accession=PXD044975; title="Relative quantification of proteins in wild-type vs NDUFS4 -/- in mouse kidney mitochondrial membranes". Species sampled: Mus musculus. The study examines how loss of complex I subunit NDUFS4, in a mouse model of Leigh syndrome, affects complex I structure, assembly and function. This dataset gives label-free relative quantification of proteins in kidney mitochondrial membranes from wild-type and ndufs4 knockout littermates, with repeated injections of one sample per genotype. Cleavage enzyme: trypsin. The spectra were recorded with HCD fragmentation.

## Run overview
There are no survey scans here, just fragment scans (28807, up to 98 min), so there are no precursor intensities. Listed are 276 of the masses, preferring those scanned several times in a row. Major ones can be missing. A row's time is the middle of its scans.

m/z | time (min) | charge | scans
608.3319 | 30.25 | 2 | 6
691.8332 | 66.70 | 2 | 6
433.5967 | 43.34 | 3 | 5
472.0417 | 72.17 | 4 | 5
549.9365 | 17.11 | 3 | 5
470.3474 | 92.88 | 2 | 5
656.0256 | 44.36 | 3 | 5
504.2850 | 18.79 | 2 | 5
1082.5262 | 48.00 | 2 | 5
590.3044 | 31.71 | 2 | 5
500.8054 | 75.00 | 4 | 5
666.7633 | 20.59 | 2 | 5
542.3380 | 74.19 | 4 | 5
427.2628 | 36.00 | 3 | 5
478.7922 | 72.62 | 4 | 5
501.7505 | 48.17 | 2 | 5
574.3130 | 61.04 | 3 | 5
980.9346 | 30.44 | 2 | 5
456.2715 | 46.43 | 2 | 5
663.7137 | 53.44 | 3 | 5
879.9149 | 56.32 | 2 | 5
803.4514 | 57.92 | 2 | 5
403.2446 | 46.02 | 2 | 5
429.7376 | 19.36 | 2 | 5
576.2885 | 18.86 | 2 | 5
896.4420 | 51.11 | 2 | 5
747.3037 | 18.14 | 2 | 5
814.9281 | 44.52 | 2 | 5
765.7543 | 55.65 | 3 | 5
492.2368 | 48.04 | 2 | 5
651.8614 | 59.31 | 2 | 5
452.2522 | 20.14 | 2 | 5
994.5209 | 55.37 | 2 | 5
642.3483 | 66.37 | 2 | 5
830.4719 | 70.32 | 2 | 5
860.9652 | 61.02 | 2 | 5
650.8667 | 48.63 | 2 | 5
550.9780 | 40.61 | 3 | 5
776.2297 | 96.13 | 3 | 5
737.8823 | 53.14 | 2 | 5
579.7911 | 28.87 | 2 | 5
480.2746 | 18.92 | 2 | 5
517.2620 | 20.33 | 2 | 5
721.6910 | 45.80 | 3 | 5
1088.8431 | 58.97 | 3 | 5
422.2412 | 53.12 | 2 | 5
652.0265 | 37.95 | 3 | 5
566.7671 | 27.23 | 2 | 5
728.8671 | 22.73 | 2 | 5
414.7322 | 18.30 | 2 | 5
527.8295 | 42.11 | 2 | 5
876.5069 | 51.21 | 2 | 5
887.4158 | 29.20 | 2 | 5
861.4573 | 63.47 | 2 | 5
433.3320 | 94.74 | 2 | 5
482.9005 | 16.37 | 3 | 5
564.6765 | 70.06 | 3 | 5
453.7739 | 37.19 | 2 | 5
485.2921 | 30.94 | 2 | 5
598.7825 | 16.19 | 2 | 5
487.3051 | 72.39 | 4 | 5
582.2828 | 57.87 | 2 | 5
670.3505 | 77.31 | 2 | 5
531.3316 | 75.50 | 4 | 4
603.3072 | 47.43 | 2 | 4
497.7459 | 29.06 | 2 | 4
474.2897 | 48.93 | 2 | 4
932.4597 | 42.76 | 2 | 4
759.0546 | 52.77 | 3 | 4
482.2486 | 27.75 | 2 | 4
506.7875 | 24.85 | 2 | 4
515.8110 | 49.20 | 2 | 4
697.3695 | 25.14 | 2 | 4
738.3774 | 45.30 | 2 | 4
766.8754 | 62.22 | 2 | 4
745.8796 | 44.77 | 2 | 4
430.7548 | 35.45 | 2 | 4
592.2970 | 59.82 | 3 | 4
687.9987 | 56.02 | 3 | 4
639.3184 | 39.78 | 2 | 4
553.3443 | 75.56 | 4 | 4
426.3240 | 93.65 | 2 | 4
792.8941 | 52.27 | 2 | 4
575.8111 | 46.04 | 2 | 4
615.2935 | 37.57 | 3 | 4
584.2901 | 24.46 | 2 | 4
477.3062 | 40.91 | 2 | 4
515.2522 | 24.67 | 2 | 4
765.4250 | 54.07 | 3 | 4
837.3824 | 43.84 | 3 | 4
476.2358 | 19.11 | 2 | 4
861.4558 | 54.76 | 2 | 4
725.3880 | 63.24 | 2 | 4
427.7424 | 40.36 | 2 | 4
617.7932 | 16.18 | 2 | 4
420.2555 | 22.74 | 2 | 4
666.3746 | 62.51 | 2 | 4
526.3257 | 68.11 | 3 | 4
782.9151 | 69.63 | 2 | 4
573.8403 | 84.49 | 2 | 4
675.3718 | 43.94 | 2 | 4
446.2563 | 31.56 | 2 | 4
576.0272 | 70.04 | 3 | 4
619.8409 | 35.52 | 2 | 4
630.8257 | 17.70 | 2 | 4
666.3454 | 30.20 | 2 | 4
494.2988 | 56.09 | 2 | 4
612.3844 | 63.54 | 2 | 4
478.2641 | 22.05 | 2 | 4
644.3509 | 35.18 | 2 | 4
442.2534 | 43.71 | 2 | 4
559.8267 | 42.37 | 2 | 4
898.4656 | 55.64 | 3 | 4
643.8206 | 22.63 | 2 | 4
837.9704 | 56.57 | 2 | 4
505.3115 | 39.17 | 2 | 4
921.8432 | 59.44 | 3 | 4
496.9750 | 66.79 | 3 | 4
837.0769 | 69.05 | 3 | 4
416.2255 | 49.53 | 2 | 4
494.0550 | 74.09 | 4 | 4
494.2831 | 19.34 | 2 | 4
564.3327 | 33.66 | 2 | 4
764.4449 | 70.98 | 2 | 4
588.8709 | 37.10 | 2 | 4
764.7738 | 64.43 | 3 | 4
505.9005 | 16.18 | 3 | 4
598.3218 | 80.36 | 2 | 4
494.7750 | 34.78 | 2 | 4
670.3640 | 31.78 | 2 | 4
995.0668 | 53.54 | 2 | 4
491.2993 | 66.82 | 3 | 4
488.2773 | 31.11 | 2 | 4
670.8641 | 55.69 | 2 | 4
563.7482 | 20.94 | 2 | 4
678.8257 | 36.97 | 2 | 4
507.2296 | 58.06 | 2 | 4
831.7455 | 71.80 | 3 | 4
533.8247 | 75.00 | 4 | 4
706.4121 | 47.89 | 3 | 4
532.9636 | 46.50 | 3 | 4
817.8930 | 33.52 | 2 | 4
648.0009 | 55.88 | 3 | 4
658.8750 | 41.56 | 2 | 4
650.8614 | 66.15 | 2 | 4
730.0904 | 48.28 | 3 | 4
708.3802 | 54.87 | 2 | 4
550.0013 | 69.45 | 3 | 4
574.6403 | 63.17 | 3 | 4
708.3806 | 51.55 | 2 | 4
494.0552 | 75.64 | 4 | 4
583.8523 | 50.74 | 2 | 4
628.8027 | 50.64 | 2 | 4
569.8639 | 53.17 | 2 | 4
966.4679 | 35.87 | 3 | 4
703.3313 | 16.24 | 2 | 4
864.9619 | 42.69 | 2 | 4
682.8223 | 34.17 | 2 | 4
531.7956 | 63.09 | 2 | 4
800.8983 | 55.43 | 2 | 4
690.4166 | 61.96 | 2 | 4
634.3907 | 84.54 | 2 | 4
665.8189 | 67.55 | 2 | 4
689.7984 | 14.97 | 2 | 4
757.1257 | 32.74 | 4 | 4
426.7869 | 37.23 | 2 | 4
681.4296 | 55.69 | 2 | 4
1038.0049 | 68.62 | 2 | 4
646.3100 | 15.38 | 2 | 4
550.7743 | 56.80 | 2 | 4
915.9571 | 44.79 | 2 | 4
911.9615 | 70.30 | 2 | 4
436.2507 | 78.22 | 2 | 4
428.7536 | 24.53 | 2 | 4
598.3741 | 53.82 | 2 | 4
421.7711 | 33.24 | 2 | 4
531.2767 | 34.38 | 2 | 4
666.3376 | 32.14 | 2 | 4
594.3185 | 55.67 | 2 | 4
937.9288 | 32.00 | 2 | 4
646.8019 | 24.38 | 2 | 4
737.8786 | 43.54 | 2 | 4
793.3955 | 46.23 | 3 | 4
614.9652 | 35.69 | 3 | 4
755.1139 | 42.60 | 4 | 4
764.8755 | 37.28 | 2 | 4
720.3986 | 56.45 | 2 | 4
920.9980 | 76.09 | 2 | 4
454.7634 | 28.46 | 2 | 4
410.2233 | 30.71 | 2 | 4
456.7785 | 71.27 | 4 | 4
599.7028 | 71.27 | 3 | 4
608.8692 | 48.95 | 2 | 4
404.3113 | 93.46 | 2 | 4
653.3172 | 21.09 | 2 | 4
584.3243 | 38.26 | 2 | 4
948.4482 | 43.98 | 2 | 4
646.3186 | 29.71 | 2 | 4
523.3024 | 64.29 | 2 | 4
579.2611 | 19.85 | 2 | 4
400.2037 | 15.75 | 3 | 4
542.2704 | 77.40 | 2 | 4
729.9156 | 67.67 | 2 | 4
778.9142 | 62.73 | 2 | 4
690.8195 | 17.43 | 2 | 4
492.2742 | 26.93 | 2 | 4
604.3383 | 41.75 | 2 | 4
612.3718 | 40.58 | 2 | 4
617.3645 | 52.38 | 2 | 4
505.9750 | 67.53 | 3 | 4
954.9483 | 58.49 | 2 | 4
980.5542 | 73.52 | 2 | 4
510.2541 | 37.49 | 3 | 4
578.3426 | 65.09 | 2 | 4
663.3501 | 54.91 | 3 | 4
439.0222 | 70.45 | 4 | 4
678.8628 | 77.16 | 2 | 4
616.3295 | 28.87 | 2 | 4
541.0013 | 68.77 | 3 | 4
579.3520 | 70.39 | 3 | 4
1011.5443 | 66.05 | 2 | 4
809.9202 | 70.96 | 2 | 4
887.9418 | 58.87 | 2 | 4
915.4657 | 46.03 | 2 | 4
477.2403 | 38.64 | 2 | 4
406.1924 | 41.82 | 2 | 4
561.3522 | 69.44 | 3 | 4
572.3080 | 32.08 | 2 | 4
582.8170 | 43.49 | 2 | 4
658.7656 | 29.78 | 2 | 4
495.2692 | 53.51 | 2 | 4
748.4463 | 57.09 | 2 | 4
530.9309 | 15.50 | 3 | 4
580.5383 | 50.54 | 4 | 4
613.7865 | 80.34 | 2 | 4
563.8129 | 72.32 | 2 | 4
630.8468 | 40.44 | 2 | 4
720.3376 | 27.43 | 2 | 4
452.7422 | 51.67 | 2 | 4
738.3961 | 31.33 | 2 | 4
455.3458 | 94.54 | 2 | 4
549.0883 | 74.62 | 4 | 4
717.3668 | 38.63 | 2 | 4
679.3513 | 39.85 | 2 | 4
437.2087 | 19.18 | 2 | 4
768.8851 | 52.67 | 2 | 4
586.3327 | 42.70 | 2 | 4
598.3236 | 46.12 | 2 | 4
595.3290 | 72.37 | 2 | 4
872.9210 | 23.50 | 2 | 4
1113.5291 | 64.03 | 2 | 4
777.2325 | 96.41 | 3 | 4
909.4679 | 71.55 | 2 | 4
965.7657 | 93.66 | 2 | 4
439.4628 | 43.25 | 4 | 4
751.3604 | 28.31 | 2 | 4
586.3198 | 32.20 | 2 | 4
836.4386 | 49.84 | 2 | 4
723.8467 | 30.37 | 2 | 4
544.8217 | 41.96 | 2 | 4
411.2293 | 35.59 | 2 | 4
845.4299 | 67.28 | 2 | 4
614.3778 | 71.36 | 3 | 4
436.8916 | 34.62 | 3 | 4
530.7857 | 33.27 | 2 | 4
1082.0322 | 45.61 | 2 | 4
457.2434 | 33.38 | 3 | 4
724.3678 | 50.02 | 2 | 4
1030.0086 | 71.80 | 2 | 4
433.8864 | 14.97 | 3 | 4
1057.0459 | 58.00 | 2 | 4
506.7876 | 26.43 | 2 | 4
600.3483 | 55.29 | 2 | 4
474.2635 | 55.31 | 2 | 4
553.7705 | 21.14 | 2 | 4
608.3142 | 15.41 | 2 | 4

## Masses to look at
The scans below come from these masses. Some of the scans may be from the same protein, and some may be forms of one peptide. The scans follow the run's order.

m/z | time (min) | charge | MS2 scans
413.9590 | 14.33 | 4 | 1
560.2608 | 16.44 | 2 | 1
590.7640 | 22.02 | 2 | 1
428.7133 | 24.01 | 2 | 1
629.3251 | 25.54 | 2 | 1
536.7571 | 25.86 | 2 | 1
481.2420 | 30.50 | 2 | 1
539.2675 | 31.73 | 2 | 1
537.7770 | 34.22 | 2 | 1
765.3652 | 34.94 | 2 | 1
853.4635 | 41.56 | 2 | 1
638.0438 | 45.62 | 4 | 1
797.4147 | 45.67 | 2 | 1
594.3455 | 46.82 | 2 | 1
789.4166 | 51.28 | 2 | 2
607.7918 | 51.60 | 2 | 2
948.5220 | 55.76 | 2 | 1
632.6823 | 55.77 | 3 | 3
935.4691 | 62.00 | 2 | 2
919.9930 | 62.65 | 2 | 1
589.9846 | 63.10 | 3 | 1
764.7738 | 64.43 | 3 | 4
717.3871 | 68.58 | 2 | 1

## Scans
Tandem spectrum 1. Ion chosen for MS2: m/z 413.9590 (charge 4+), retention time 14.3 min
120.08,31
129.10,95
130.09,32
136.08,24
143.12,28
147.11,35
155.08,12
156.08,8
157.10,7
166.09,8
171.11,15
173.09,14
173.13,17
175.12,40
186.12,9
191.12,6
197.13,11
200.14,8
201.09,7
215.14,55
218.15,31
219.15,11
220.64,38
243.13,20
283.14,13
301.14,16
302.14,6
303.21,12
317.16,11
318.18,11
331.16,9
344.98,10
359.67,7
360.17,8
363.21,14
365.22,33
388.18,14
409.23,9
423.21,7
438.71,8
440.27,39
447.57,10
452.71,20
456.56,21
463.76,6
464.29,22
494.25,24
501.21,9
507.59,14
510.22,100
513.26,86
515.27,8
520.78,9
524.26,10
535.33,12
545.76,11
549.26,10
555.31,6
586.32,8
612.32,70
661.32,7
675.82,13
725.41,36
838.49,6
First choice: RHETHGGEDVAVFAK
Assignment confidence: secure, 99%
Fragment ions: 120.08 (imm. F), 129.10 (y1-H2O), 130.09 (y1-NH3), 147.11 (y1), 200.14 (y2-H2O), 218.15 (y2), 302.14 (b8+++), 318.18 (int. AVF), 331.16 (b5++), 359.67 (b6++), 365.22 (y3), 388.18 (b7++), 423.21 (b3), 452.71 (b8++), 464.29 (y4), 501.21 (b9-H2O++), 510.22 (b9++), 524.26 (b4), 535.33 (y5), 661.32 (b5)

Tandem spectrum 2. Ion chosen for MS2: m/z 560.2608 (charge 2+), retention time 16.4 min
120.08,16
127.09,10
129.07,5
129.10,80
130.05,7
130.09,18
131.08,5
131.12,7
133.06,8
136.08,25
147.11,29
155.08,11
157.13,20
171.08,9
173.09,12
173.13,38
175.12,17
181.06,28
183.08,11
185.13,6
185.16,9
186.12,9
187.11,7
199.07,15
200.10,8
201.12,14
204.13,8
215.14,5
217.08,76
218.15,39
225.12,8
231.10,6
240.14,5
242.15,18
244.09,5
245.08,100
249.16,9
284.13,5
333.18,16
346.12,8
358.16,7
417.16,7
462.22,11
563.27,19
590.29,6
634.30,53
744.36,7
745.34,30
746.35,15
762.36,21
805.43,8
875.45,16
First choice: DELQATEDAK
Assignment confidence: secure, 99%
Fragment ions: 129.10 (y1-H2O), 130.09 (y1-NH3), 147.11 (y1), 155.08 (int. AT-H2O), 173.09 (int. AT), 200.10 (int. QA), 201.12 (y2-NH3), 217.08 (a2), 218.15 (y2), 231.10 (int. TE), 242.15 (int. LQ), 245.08 (b2), 333.18 (y3), 346.12 (int. TED), 358.16 (b3), 417.16 (int. ATED), 462.22 (y4), 563.27 (y5), 634.30 (y6), 745.34 (y7-NH3), 762.36 (y7), 875.45 (y8)

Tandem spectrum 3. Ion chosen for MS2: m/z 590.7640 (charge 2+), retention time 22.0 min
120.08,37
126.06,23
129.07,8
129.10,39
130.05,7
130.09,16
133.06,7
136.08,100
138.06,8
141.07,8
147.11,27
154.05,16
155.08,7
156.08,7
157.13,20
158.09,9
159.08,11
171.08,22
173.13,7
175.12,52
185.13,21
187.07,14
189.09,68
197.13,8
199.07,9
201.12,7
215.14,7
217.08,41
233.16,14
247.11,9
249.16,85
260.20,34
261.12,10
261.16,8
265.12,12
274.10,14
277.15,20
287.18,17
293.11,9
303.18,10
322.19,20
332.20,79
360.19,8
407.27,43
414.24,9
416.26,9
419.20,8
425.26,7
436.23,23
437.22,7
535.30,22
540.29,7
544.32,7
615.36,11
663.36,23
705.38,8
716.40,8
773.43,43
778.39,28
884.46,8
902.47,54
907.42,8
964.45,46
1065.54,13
First choice: SEGEDQVNFR
Assignment confidence: secure, 99%
Fragment ions: 120.08 (imm. F), 158.09 (y1-NH3), 175.12 (y1), 189.09 (a2), 199.07 (b2-H2O), 217.08 (b2), 274.10 (b3), 322.19 (y2), 419.20 (y3-NH3), 436.23 (y3), 535.30 (y4), 663.36 (y5), 778.39 (y6), 907.42 (y7), 964.45 (y8)

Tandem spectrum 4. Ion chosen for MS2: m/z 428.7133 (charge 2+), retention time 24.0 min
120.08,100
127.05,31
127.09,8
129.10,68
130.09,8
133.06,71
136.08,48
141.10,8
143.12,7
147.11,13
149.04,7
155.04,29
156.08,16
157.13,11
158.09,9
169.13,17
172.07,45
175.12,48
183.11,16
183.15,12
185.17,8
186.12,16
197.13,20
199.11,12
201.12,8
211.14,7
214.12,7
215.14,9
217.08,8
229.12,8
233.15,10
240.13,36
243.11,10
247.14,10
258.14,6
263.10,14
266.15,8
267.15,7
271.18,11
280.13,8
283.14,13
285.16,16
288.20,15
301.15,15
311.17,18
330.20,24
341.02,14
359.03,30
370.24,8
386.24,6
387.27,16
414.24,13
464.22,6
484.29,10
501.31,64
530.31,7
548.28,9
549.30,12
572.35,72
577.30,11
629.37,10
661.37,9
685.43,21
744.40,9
First choice: KGDIYFN
Assignment confidence: probable, 95%
Fragment ions: 120.08 (imm. F), 133.06 (y1), 136.08 (imm. Y), 186.12 (b2), 199.11 (b4-NH3++), 263.10 (y2-NH3), 280.13 (y2), 283.14 (b3-H2O), 301.15 (b3), 386.24 (a4), 414.24 (b4), 549.30 (a5), 577.30 (b5)

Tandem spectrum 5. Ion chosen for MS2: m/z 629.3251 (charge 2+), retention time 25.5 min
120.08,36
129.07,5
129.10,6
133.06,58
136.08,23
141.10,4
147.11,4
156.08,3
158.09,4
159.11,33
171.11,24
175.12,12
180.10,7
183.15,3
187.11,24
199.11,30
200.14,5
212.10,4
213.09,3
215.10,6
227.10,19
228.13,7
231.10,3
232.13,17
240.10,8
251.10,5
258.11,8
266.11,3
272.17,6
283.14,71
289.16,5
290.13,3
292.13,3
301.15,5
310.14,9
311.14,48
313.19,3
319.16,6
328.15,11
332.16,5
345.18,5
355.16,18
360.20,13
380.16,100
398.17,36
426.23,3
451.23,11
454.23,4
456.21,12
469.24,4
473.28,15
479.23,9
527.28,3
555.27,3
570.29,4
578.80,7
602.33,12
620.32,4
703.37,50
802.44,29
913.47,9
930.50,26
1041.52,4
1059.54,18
First choice: TPEQVTEIANR
Assignment confidence: secure, 99%
Fragment ions: 158.09 (y1-NH3), 171.11 (a2), 175.12 (y1), 199.11 (b2), 289.16 (y2), 310.14 (b3-H2O), 328.15 (b3), 355.16 (int. PEQ), 360.20 (y3), 454.23 (int. PEQV), 456.21 (b4), 473.28 (y4), 570.29 (y10-NH3++), 578.80 (y10++), 602.33 (y5), 620.32 (precursor-H2O++), 703.37 (y6), 802.44 (y7), 913.47 (y8-NH3), 930.50 (y8), 1041.52 (y9-H2O), 1059.54 (y9)

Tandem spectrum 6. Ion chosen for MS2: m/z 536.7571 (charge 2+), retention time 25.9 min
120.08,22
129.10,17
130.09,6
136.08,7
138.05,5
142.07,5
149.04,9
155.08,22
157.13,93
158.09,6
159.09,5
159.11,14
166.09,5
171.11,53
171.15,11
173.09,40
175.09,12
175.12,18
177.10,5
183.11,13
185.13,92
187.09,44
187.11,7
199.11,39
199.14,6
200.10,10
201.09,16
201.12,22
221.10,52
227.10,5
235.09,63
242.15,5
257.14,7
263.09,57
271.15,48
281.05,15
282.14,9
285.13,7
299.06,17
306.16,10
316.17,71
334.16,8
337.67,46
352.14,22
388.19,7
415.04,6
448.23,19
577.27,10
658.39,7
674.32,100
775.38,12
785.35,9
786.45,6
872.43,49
First choice: AEPTPESWR
Assignment confidence: secure, 99%
Fragment ions: 158.09 (y1-NH3), 159.09 (imm. W), 173.09 (a2), 175.12 (y1), 201.09 (b2), 337.67 (y5++), 388.19 (y6++), 448.23 (y3), 577.27 (y4), 674.32 (y5), 775.38 (y6), 872.43 (y7)

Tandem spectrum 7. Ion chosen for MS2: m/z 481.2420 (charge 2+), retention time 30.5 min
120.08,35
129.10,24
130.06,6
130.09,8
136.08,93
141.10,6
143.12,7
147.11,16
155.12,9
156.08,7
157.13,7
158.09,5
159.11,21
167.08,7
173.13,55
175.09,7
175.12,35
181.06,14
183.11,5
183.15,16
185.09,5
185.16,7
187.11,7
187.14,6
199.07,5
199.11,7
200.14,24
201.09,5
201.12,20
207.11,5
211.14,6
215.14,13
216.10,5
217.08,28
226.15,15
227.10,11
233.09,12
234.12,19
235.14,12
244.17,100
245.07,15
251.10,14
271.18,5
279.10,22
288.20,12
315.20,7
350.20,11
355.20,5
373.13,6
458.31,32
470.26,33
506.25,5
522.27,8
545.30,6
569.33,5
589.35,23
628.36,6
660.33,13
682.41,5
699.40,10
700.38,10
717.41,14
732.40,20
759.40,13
First choice: DEQMGLLR
Assignment confidence: secure, 99%
Fragment ions: 158.09 (y1-NH3), 175.12 (y1), 217.08 (a2), 245.07 (b2), 271.18 (y2-NH3), 288.20 (y2), 373.13 (b3), 458.31 (y4), 589.35 (y5), 700.38 (y6-NH3), 717.41 (y6)

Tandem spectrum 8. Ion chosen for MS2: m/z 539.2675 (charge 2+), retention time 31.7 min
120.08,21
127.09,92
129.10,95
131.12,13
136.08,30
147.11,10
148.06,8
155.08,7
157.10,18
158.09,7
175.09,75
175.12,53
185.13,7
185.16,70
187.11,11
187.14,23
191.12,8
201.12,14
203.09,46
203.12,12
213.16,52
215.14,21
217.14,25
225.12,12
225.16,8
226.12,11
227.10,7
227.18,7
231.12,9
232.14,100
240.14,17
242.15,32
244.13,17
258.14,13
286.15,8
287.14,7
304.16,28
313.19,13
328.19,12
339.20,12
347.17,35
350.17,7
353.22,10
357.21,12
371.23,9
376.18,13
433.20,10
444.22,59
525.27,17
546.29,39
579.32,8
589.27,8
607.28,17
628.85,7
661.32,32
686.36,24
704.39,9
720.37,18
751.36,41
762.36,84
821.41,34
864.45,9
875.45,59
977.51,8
First choice: AMITDLEER
Assignment confidence: secure, 99%
Fragment ions: 158.09 (y1-NH3), 175.09 (a2), 175.12 (y1), 203.09 (b2), 286.15 (y2-H2O), 287.14 (y2-NH3), 304.16 (y2), 433.20 (y3), 546.29 (y4), 661.32 (y5), 762.36 (y6), 875.45 (y7)

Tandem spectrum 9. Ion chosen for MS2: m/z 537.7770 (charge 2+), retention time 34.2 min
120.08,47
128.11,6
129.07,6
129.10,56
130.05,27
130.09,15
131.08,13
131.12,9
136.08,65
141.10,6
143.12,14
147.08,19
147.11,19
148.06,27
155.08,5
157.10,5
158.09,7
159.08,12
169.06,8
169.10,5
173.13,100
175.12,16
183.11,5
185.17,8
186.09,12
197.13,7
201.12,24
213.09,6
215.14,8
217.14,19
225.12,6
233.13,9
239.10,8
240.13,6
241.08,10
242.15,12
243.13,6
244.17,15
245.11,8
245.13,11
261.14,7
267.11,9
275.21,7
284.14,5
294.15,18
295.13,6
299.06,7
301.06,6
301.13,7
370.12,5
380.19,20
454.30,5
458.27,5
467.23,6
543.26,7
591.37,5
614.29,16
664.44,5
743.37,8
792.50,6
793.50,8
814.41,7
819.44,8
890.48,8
First choice: TVLEHYALE
Assignment confidence: probable, 95%
Fragment ions: 130.05 (y1-H2O), 136.08 (imm. Y), 148.06 (y1), 173.13 (a2), 183.11 (b2-H2O), 201.12 (b2), 243.13 (y2-H2O), 261.14 (y2), 380.19 (int. LEH), 543.26 (int. LEHY), 614.29 (y5-H2O), 743.37 (b6), 814.41 (b7)

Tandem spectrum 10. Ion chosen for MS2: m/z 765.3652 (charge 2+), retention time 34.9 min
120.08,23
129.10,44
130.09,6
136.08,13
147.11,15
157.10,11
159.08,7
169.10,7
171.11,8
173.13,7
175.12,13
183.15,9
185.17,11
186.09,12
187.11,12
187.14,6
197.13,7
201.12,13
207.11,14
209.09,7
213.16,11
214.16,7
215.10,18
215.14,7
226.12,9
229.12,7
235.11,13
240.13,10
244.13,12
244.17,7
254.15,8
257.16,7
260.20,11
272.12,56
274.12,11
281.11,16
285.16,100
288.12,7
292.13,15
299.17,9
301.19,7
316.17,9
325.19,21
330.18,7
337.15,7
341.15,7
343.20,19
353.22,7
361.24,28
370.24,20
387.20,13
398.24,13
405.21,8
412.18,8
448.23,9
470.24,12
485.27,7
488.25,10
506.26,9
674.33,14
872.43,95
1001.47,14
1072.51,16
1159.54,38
Compared with scan 6, the neutral mass is about 457.22 Da heavier. The peaks in common include scan 6's y1, y3, y5 and y7.
First choice: VDGVSAEPTPESWR
Assignment confidence: secure, 99%
Fragment ions: 175.12 (y1), 187.11 (a2), 215.10 (b2), 244.13 (a3), 272.12 (b3), 288.12 (int. SAE), 448.23 (y3), 674.33 (y5), 872.43 (y7), 1001.47 (y8), 1072.51 (y9), 1159.54 (y10)

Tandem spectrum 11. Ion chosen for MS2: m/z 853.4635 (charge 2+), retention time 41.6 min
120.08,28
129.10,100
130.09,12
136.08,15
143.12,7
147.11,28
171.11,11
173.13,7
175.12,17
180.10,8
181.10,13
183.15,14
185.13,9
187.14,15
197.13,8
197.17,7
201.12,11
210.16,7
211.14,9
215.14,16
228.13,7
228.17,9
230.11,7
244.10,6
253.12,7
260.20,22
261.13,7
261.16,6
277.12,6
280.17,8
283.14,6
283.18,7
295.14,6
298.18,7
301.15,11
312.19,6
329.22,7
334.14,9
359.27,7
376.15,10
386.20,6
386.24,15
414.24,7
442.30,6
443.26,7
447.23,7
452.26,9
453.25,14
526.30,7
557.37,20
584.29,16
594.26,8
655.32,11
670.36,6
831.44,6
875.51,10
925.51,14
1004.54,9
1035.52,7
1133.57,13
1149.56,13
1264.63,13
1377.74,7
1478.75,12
First choice: KVTLMEEGFNPTVIK
Assignment confidence: secure, 99%
Fragment ions: 120.08 (imm. F), 129.10 (y1-H2O), 130.09 (y1-NH3), 147.11 (y1), 210.16 (b2-H2O), 211.14 (b2-NH3), 228.17 (b2), 260.20 (y2), 280.17 (int. PTV-H2O), 298.18 (int. PTV), 312.19 (b3-NH3), 329.22 (b3), 334.14 (int. EGF), 359.27 (y3), 442.30 (b4), 557.37 (y5), 831.44 (b7), 875.51 (y8), 1004.54 (y9), 1035.52 (b9), 1133.57 (y10), 1149.56 (b10), 1264.63 (y11), 1377.74 (y12), 1478.75 (y13)

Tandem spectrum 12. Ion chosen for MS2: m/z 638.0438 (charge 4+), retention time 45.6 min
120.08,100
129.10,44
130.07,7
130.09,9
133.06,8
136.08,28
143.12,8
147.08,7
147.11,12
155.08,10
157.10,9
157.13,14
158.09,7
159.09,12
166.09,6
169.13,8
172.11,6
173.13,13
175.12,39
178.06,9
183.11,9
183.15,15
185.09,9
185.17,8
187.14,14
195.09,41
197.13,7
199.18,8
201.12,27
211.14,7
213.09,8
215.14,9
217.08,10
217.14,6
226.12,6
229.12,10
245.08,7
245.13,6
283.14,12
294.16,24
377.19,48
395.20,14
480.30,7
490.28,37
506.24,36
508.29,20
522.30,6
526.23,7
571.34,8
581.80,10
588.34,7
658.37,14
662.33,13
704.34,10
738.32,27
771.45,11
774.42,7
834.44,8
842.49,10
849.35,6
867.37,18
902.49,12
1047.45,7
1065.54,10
First choice: GHVTIPGQQDKDMFQETMEAMR
Assignment confidence: probable, 90%
Fragment ions: 120.08 (imm. F), 155.08 (int. PG), 158.09 (y1-NH3), 173.13 (int. VT-CO), 175.12 (y1), 183.11 (int. VT-H2O), 183.15 (int. IP-CO), 187.14 (int. TI-CO), 195.09 (b2), 197.13 (int. TI-H2O), 201.12 (int. VT), 211.14 (int. IP), 215.14 (int. TI), 283.14 (int. PGQ), 294.16 (b3), 377.19 (y3), 395.20 (b4), 480.30 (a5), 490.28 (b5-H2O), 506.24 (y4), 508.29 (b5), 526.23 (int. PGQQD), 704.34 (b13++), 738.32 (y6), 849.35 (y7-H2O), 867.37 (y7)

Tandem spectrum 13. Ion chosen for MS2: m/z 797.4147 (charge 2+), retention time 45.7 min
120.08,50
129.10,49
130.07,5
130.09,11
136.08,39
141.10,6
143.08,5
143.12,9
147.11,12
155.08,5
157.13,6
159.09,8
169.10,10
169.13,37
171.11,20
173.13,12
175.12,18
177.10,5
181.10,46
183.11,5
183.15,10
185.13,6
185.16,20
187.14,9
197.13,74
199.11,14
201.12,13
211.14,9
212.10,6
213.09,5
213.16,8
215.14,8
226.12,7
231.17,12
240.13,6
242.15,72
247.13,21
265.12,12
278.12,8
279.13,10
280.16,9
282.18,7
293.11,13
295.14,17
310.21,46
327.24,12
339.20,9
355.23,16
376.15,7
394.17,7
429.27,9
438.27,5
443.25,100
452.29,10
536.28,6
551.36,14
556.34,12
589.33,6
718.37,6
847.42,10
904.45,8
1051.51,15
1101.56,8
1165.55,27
First choice: KVTLM[+15.9949]EEGFNPTVI
Assignment confidence: probable, 85%
Fragment ions: 120.08 (imm. F), 211.14 (b2-NH3), 213.16 (y2-H2O), 231.17 (y2), 429.27 (y4), 589.33 (b5), 718.37 (b6), 847.42 (b7), 904.45 (b8), 1051.51 (b9), 1101.56 (b10-CH4SO), 1165.55 (b10)

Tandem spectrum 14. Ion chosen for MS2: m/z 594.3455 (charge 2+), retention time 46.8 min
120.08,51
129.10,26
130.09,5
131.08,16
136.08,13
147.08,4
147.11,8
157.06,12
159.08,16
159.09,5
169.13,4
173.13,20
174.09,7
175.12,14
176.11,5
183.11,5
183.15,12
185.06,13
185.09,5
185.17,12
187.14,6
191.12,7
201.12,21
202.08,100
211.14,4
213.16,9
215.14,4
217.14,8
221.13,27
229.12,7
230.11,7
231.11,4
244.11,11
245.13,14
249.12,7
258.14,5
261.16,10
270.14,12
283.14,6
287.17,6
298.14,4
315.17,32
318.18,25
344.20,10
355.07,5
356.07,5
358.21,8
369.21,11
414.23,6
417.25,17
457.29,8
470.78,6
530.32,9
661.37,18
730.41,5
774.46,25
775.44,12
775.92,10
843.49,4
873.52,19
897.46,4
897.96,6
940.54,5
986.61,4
First choice: SNIVIMLVGNK
Assignment confidence: secure, 99%
Fragment ions: 129.10 (y1-H2O), 130.09 (y1-NH3), 147.11 (y1), 174.09 (a2), 185.06 (b2-NH3), 202.08 (b2), 261.16 (y2), 287.17 (a3), 298.14 (b3-NH3), 315.17 (b3), 318.18 (y3), 344.20 (int. VIM), 358.21 (int. IML), 414.23 (b4), 417.25 (y4), 457.29 (int. IVIM), 661.37 (y6), 774.46 (y7), 873.52 (y8), 986.61 (y9)

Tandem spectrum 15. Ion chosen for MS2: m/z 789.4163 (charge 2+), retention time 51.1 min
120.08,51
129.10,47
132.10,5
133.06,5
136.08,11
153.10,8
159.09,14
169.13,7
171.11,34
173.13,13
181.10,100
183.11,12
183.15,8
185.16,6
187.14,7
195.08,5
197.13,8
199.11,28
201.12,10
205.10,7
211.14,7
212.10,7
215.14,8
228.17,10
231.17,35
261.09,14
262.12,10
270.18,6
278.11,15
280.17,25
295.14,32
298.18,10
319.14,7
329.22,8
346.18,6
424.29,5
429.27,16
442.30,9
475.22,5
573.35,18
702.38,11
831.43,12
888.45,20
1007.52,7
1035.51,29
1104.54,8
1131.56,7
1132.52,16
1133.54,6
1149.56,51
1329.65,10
Relative to scan 13, this peptide measures about 16.00 Da lighter. The peaks in common include scan 13's y2 and y4. Shifted by that mass: scan 13's b5 to 573.35, b6 to 702.38, b7 to 831.43, b8 to 888.45, b9 to 1035.51.
First choice: KVTLMEEGFNPTVI
Assignment confidence: secure, 99%
Fragment ions: 120.08 (imm. F), 132.10 (y1), 211.14 (b2-NH3), 228.17 (b2), 231.17 (y2), 280.17 (int. PTV-H2O), 298.18 (int. PTV), 319.14 (int. GFN), 329.22 (b3), 346.18 (int. TLM), 424.29 (b4-H2O), 429.27 (y4), 442.30 (b4), 475.22 (int. TLME), 573.35 (b5), 702.38 (b6), 831.43 (b7), 888.45 (b8), 1007.52 (a9), 1035.51 (b9), 1131.56 (b10-H2O), 1149.56 (b10), 1329.65 (b12-H2O)

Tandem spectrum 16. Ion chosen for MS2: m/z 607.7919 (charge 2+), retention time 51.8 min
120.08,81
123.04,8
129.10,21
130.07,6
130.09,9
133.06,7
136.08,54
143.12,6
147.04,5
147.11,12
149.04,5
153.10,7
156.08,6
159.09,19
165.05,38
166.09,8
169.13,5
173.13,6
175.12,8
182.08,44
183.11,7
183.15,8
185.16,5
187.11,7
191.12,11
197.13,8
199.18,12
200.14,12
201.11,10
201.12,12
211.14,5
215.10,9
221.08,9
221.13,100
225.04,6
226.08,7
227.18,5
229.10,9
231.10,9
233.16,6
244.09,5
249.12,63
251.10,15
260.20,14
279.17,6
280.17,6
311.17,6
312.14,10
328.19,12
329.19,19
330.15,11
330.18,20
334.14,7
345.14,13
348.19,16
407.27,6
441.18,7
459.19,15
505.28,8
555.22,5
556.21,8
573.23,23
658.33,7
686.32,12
First choice: not identified

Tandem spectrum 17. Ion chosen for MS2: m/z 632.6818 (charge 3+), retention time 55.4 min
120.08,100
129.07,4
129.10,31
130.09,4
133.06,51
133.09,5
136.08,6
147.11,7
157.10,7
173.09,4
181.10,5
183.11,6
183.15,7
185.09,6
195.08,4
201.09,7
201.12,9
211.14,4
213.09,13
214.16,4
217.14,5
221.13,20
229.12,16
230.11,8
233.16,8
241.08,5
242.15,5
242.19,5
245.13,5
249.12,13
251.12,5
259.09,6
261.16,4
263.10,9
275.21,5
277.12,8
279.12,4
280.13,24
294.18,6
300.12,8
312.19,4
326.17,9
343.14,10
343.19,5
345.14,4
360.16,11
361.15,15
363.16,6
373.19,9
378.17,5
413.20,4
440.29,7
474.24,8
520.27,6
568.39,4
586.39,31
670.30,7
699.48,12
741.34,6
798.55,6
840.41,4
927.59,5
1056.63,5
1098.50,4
First choice: SPDLQEAVEEVLPTLKK
Assignment confidence: secure, 99%
Fragment ions: 129.10 (y1-H2O), 130.09 (y1-NH3), 147.11 (y1), 157.10 (a2), 185.09 (b2), 275.21 (y2), 300.12 (b3), 413.20 (b4), 568.39 (y5-H2O), 586.39 (y5), 670.30 (b6), 699.48 (y6), 741.34 (b7), 798.55 (y7), 840.41 (b8), 927.59 (y8), 1056.63 (y9), 1098.50 (b10)

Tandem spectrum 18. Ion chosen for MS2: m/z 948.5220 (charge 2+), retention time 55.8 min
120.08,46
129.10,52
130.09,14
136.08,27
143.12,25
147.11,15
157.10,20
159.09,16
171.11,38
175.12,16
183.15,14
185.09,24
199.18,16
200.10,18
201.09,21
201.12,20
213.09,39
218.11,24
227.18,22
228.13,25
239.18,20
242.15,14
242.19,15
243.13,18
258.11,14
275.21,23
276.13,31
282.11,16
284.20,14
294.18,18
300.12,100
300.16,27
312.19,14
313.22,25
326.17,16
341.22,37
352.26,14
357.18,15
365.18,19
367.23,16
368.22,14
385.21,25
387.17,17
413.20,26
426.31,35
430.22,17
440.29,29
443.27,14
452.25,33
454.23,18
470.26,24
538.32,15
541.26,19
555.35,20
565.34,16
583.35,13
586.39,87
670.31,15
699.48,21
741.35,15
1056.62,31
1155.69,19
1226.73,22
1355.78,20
Same neutral mass as scan 17, at another charge and at about the same time. Recurring here: scan 17's b4, b6, b7, y1, y2, y5, y6 and y9.
First choice: SPDLQEAVEEVLPTLKK
Assignment confidence: secure, 99%
Fragment ions: 129.10 (y1-H2O), 130.09 (y1-NH3), 147.11 (y1), 157.10 (a2), 185.09 (b2), 275.21 (y2), 282.11 (b3-H2O), 294.18 (int. LPT-H2O), 300.12 (b3), 300.16 (int. EAV), 312.19 (int. LPT), 326.17 (int. PDL), 357.18 (int. DLQ), 385.21 (a4), 413.20 (b4), 440.29 (int. PTLK), 454.23 (int. PDLQ), 541.26 (b5), 586.39 (y5), 670.31 (b6), 699.48 (y6), 741.35 (b7), 1056.62 (y9), 1155.69 (y10), 1226.73 (y11), 1355.78 (y12)

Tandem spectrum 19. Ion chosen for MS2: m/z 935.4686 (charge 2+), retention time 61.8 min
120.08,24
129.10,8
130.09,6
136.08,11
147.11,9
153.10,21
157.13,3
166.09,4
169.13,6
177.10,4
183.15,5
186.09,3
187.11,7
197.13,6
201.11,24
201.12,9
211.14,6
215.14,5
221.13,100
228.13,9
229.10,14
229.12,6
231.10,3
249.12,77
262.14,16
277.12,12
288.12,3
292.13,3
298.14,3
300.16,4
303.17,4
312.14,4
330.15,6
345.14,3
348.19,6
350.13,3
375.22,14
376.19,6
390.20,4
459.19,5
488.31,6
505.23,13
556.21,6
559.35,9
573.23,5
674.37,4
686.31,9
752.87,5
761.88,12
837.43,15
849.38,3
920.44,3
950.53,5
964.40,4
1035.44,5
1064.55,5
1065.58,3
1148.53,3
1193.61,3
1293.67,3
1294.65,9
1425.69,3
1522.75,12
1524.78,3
First choice: TFVPMTENIYN[+0.9840]AIIDK
Assignment confidence: secure, 99%
Fragment ions: 120.08 (imm. F), 129.10 (y1-H2O), 130.09 (y1-NH3), 136.08 (imm. Y), 147.11 (y1), 169.13 (int. VP-CO), 197.13 (int. VP), 201.11 (int. PM-CO), 201.12 (int. ID-CO), 221.13 (a2), 228.13 (int. NI), 229.10 (int. PM), 229.12 (int. ID), 231.10 (int. TE), 249.12 (b2), 262.14 (y2), 300.16 (int. N[+0.9840]AI), 312.14 (int. PMT-H2O), 330.15 (int. PMT), 345.14 (int. TEN), 348.19 (b3), 350.13 (int. YN[+0.9840]A), 375.22 (y3), 459.19 (int. PMTE), 488.31 (y4), 559.35 (y5), 573.23 (int. PMTEN), 674.37 (y6), 686.31 (int. PMTENI), 752.87 (y13-H2O++), 761.88 (y13++), 837.43 (y7), 950.53 (y8), 1064.55 (y9), 1193.61 (y10), 1294.65 (y11), 1425.69 (y12), 1522.75 (y13)

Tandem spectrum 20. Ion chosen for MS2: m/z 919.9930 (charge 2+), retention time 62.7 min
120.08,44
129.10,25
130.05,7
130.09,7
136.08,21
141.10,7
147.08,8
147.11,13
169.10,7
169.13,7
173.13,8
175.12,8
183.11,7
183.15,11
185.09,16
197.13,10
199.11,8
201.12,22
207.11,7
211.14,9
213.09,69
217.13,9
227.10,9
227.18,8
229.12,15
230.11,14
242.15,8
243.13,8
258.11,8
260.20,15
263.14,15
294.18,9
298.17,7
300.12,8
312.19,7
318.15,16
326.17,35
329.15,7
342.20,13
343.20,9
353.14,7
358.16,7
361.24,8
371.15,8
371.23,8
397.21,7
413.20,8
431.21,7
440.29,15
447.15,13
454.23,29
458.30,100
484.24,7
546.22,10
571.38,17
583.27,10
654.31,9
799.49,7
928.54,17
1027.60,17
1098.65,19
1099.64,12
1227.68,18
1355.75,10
First choice: ASPDLQEAVEEVLPTLK
Assignment confidence: secure, 99%
Fragment ions: 129.10 (y1-H2O), 130.09 (y1-NH3), 147.11 (y1), 260.20 (y2), 294.18 (int. LPT-H2O), 300.12 (int. SPD), 312.19 (int. LPT), 326.17 (int. PDL), 329.15 (int. QEA), 342.20 (int. EVL), 353.14 (b4-H2O), 358.16 (int. VEE), 361.24 (y3), 371.15 (b4), 413.20 (int. SPDL), 440.29 (y4-H2O), 454.23 (int. PDLQ), 458.30 (y4), 484.24 (b5), 571.38 (y5), 583.27 (int. PDLQE), 654.31 (int. PDLQEA), 799.49 (y7), 928.54 (y8), 1027.60 (y9), 1098.65 (y10), 1227.68 (y11), 1355.75 (y12)

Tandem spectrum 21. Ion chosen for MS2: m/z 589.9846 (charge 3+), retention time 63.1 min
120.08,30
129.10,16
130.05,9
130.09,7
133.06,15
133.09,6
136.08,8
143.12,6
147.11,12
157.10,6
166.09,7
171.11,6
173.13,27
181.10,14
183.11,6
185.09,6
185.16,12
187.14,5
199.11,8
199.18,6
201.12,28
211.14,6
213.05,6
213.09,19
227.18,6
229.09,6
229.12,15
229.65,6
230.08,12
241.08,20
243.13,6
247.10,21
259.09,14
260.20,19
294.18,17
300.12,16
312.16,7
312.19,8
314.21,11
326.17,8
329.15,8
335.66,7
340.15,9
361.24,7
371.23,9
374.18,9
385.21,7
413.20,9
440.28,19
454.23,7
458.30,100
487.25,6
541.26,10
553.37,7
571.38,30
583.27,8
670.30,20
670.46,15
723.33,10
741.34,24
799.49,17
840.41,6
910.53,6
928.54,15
Compared with scan 20, this peptide measures about 71.04 Da lighter. Shared peaks include scan 20's y1, y2, y3, y4, y5, y7 and y8. Shifted by that mass: that scan's b4 to 300.12 (b3 here), b5 to 413.20 (b4 here).
First choice: SPDLQEAVEEVLPTLK
Assignment confidence: secure, 99%
Fragment ions: 129.10 (y1-H2O), 130.09 (y1-NH3), 143.12 (int. AV-CO), 147.11 (y1), 157.10 (a2), 171.11 (int. AV), 181.10 (int. PT-H2O), 185.09 (b2), 199.11 (int. PT), 201.12 (int. DL-CO), 211.14 (int. LP), 213.09 (int. PD), 229.12 (int. DL), 229.65 (y4++), 241.08 (int. EE-H2O), 259.09 (int. EE), 260.20 (y2), 294.18 (int. LPT-H2O), 300.12 (b3), 312.19 (int. LPT), 326.17 (int. PDL), 329.15 (int. QEA), 361.24 (y3), 385.21 (a4), 413.20 (b4), 440.28 (y4-H2O), 454.23 (int. PDLQ), 458.30 (y4), 541.26 (b5), 553.37 (y5-H2O), 571.38 (y5), 583.27 (int. PDLQE), 670.30 (b6), 670.46 (y6), 723.33 (b7-H2O), 741.34 (b7), 799.49 (y7), 840.41 (b8), 910.53 (y8-H2O), 928.54 (y8)

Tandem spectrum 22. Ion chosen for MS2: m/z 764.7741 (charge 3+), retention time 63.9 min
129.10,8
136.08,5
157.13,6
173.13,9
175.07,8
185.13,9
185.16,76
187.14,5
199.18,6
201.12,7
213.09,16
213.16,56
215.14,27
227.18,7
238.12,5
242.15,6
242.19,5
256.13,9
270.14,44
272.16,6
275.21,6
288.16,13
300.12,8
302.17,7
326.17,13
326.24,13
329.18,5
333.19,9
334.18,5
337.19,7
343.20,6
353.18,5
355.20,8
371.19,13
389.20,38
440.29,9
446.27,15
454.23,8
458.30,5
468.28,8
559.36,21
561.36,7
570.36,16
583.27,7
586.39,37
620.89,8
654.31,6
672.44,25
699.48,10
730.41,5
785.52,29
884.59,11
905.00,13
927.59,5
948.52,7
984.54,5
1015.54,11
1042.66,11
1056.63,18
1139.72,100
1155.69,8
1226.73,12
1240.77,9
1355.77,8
Compared with scan 18, this peptide measures about 396.27 Da heavier. The peaks in common include that scan's y2, y5, y6, y9, y10, y11 and y12.
First choice: VLLASPDLQEAVEEVLPTLKK
Assignment confidence: secure, 99%
Fragment ions: 129.10 (y1-H2O), 185.16 (a2), 213.16 (b2), 238.12 (int. ASP-H2O), 256.13 (int. ASP), 272.16 (int. LAS), 275.21 (y2), 300.12 (int. SPD), 326.17 (int. PDL), 326.24 (b3), 353.18 (int. LQE-H2O), 371.19 (int. LQE), 440.29 (int. PTLK), 583.27 (int. PDLQE), 586.39 (y5), 654.31 (int. PDLQEA), 699.48 (y6), 905.00 (y16++), 927.59 (y8), 948.52 (y17++), 1056.63 (y9), 1155.69 (y10), 1226.73 (y11), 1355.77 (y12)

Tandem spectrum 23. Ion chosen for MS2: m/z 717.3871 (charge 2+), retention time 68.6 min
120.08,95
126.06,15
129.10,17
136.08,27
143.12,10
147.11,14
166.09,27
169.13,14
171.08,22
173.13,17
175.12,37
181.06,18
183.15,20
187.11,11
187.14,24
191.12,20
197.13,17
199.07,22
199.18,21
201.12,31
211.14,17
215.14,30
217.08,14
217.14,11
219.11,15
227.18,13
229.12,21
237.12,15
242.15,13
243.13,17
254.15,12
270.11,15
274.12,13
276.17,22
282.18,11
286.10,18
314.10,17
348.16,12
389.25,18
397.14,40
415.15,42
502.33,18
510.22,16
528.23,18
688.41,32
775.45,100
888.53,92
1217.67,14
First choice: ESDTLLSWILTR
Assignment confidence: secure, 99%
Fragment ions: 175.12 (y1), 199.07 (b2-H2O), 217.08 (b2), 276.17 (y2), 314.10 (b3-H2O), 389.25 (y3), 415.15 (b4-H2O), 502.33 (y4), 528.23 (b5-H2O), 688.41 (y5), 775.45 (y6), 888.53 (y7), 1217.67 (y10)

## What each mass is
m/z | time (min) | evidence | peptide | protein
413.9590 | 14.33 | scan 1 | RHETHGGEDVAVFAK | Alpl
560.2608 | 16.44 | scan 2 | DELQATEDAK | Myh9 (or a close relative)
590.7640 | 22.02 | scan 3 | SEGEDQVNFR | Chp1
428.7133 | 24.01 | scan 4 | KGDIYFN | Slc27a2
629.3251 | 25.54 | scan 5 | TPEQVTEIANR | Timm50
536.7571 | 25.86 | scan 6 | AEPTPESWR | Slc27a2
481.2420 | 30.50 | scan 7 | DEQMGLLR | Myh9
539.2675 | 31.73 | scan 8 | AMITDLEER | Myh9
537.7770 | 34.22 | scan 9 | TVLEHYALE | Timm50
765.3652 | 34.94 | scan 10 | VDGVSAEPTPESWR | Slc27a2
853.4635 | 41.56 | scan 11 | KVTLMEEGFNPTVIK | Slc27a2
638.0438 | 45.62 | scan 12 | GHVTIPGQQDKDMFQETMEAMR | Myh9
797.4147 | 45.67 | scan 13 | KVTLM[+15.9949]EEGFNPTVI | Slc27a2
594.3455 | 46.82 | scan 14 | SNIVIMLVGNK | Rab11b (or a close relative)
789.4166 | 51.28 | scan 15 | KVTLMEEGFNPTVI | Slc27a2
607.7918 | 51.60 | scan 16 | unknown | -
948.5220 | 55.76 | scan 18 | SPDLQEAVEEVLPTLKK | Slc27a2
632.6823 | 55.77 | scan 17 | SPDLQEAVEEVLPTLKK | Slc27a2
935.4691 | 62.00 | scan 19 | TFVPMTENIYN[+0.9840]AIIDK | Slc27a2
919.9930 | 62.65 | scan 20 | ASPDLQEAVEEVLPTLK | Slc27a2
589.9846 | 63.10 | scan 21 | SPDLQEAVEEVLPTLK | Slc27a2
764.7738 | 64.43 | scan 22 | VLLASPDLQEAVEEVLPTLKK | Slc27a2
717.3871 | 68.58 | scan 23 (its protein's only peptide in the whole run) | ESDTLLSWILTR | C2cd2 (rests on one peptide)

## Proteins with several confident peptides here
- Scans 2, 7, 8 and 12: 4 peptides of Myosin-9 (Myh9, Q8VDD5). These scans cover residues 306-327, 334-341, 1027-1035 and 1546-1555 of its 1960 residues. 1 of the peptides could also come from a close relative.
- Scans 4, 6, 10, 11, 13, 15, 17, 18, 19, 20, 21 and 22: 10 peptides of Long-chain fatty acid transport protein 2 (Slc27a2, O35488). These scans cover residues 154-174, 198-211, 456-462, 575-589 and 601-616 of its 620 residues.
- Scans 5 and 9: 2 peptides of Mitochondrial import inner membrane translocase subunit TIM50 (Timm50, Q9D880). These scans cover residues 33-43 and 296-304 of its 353 residues.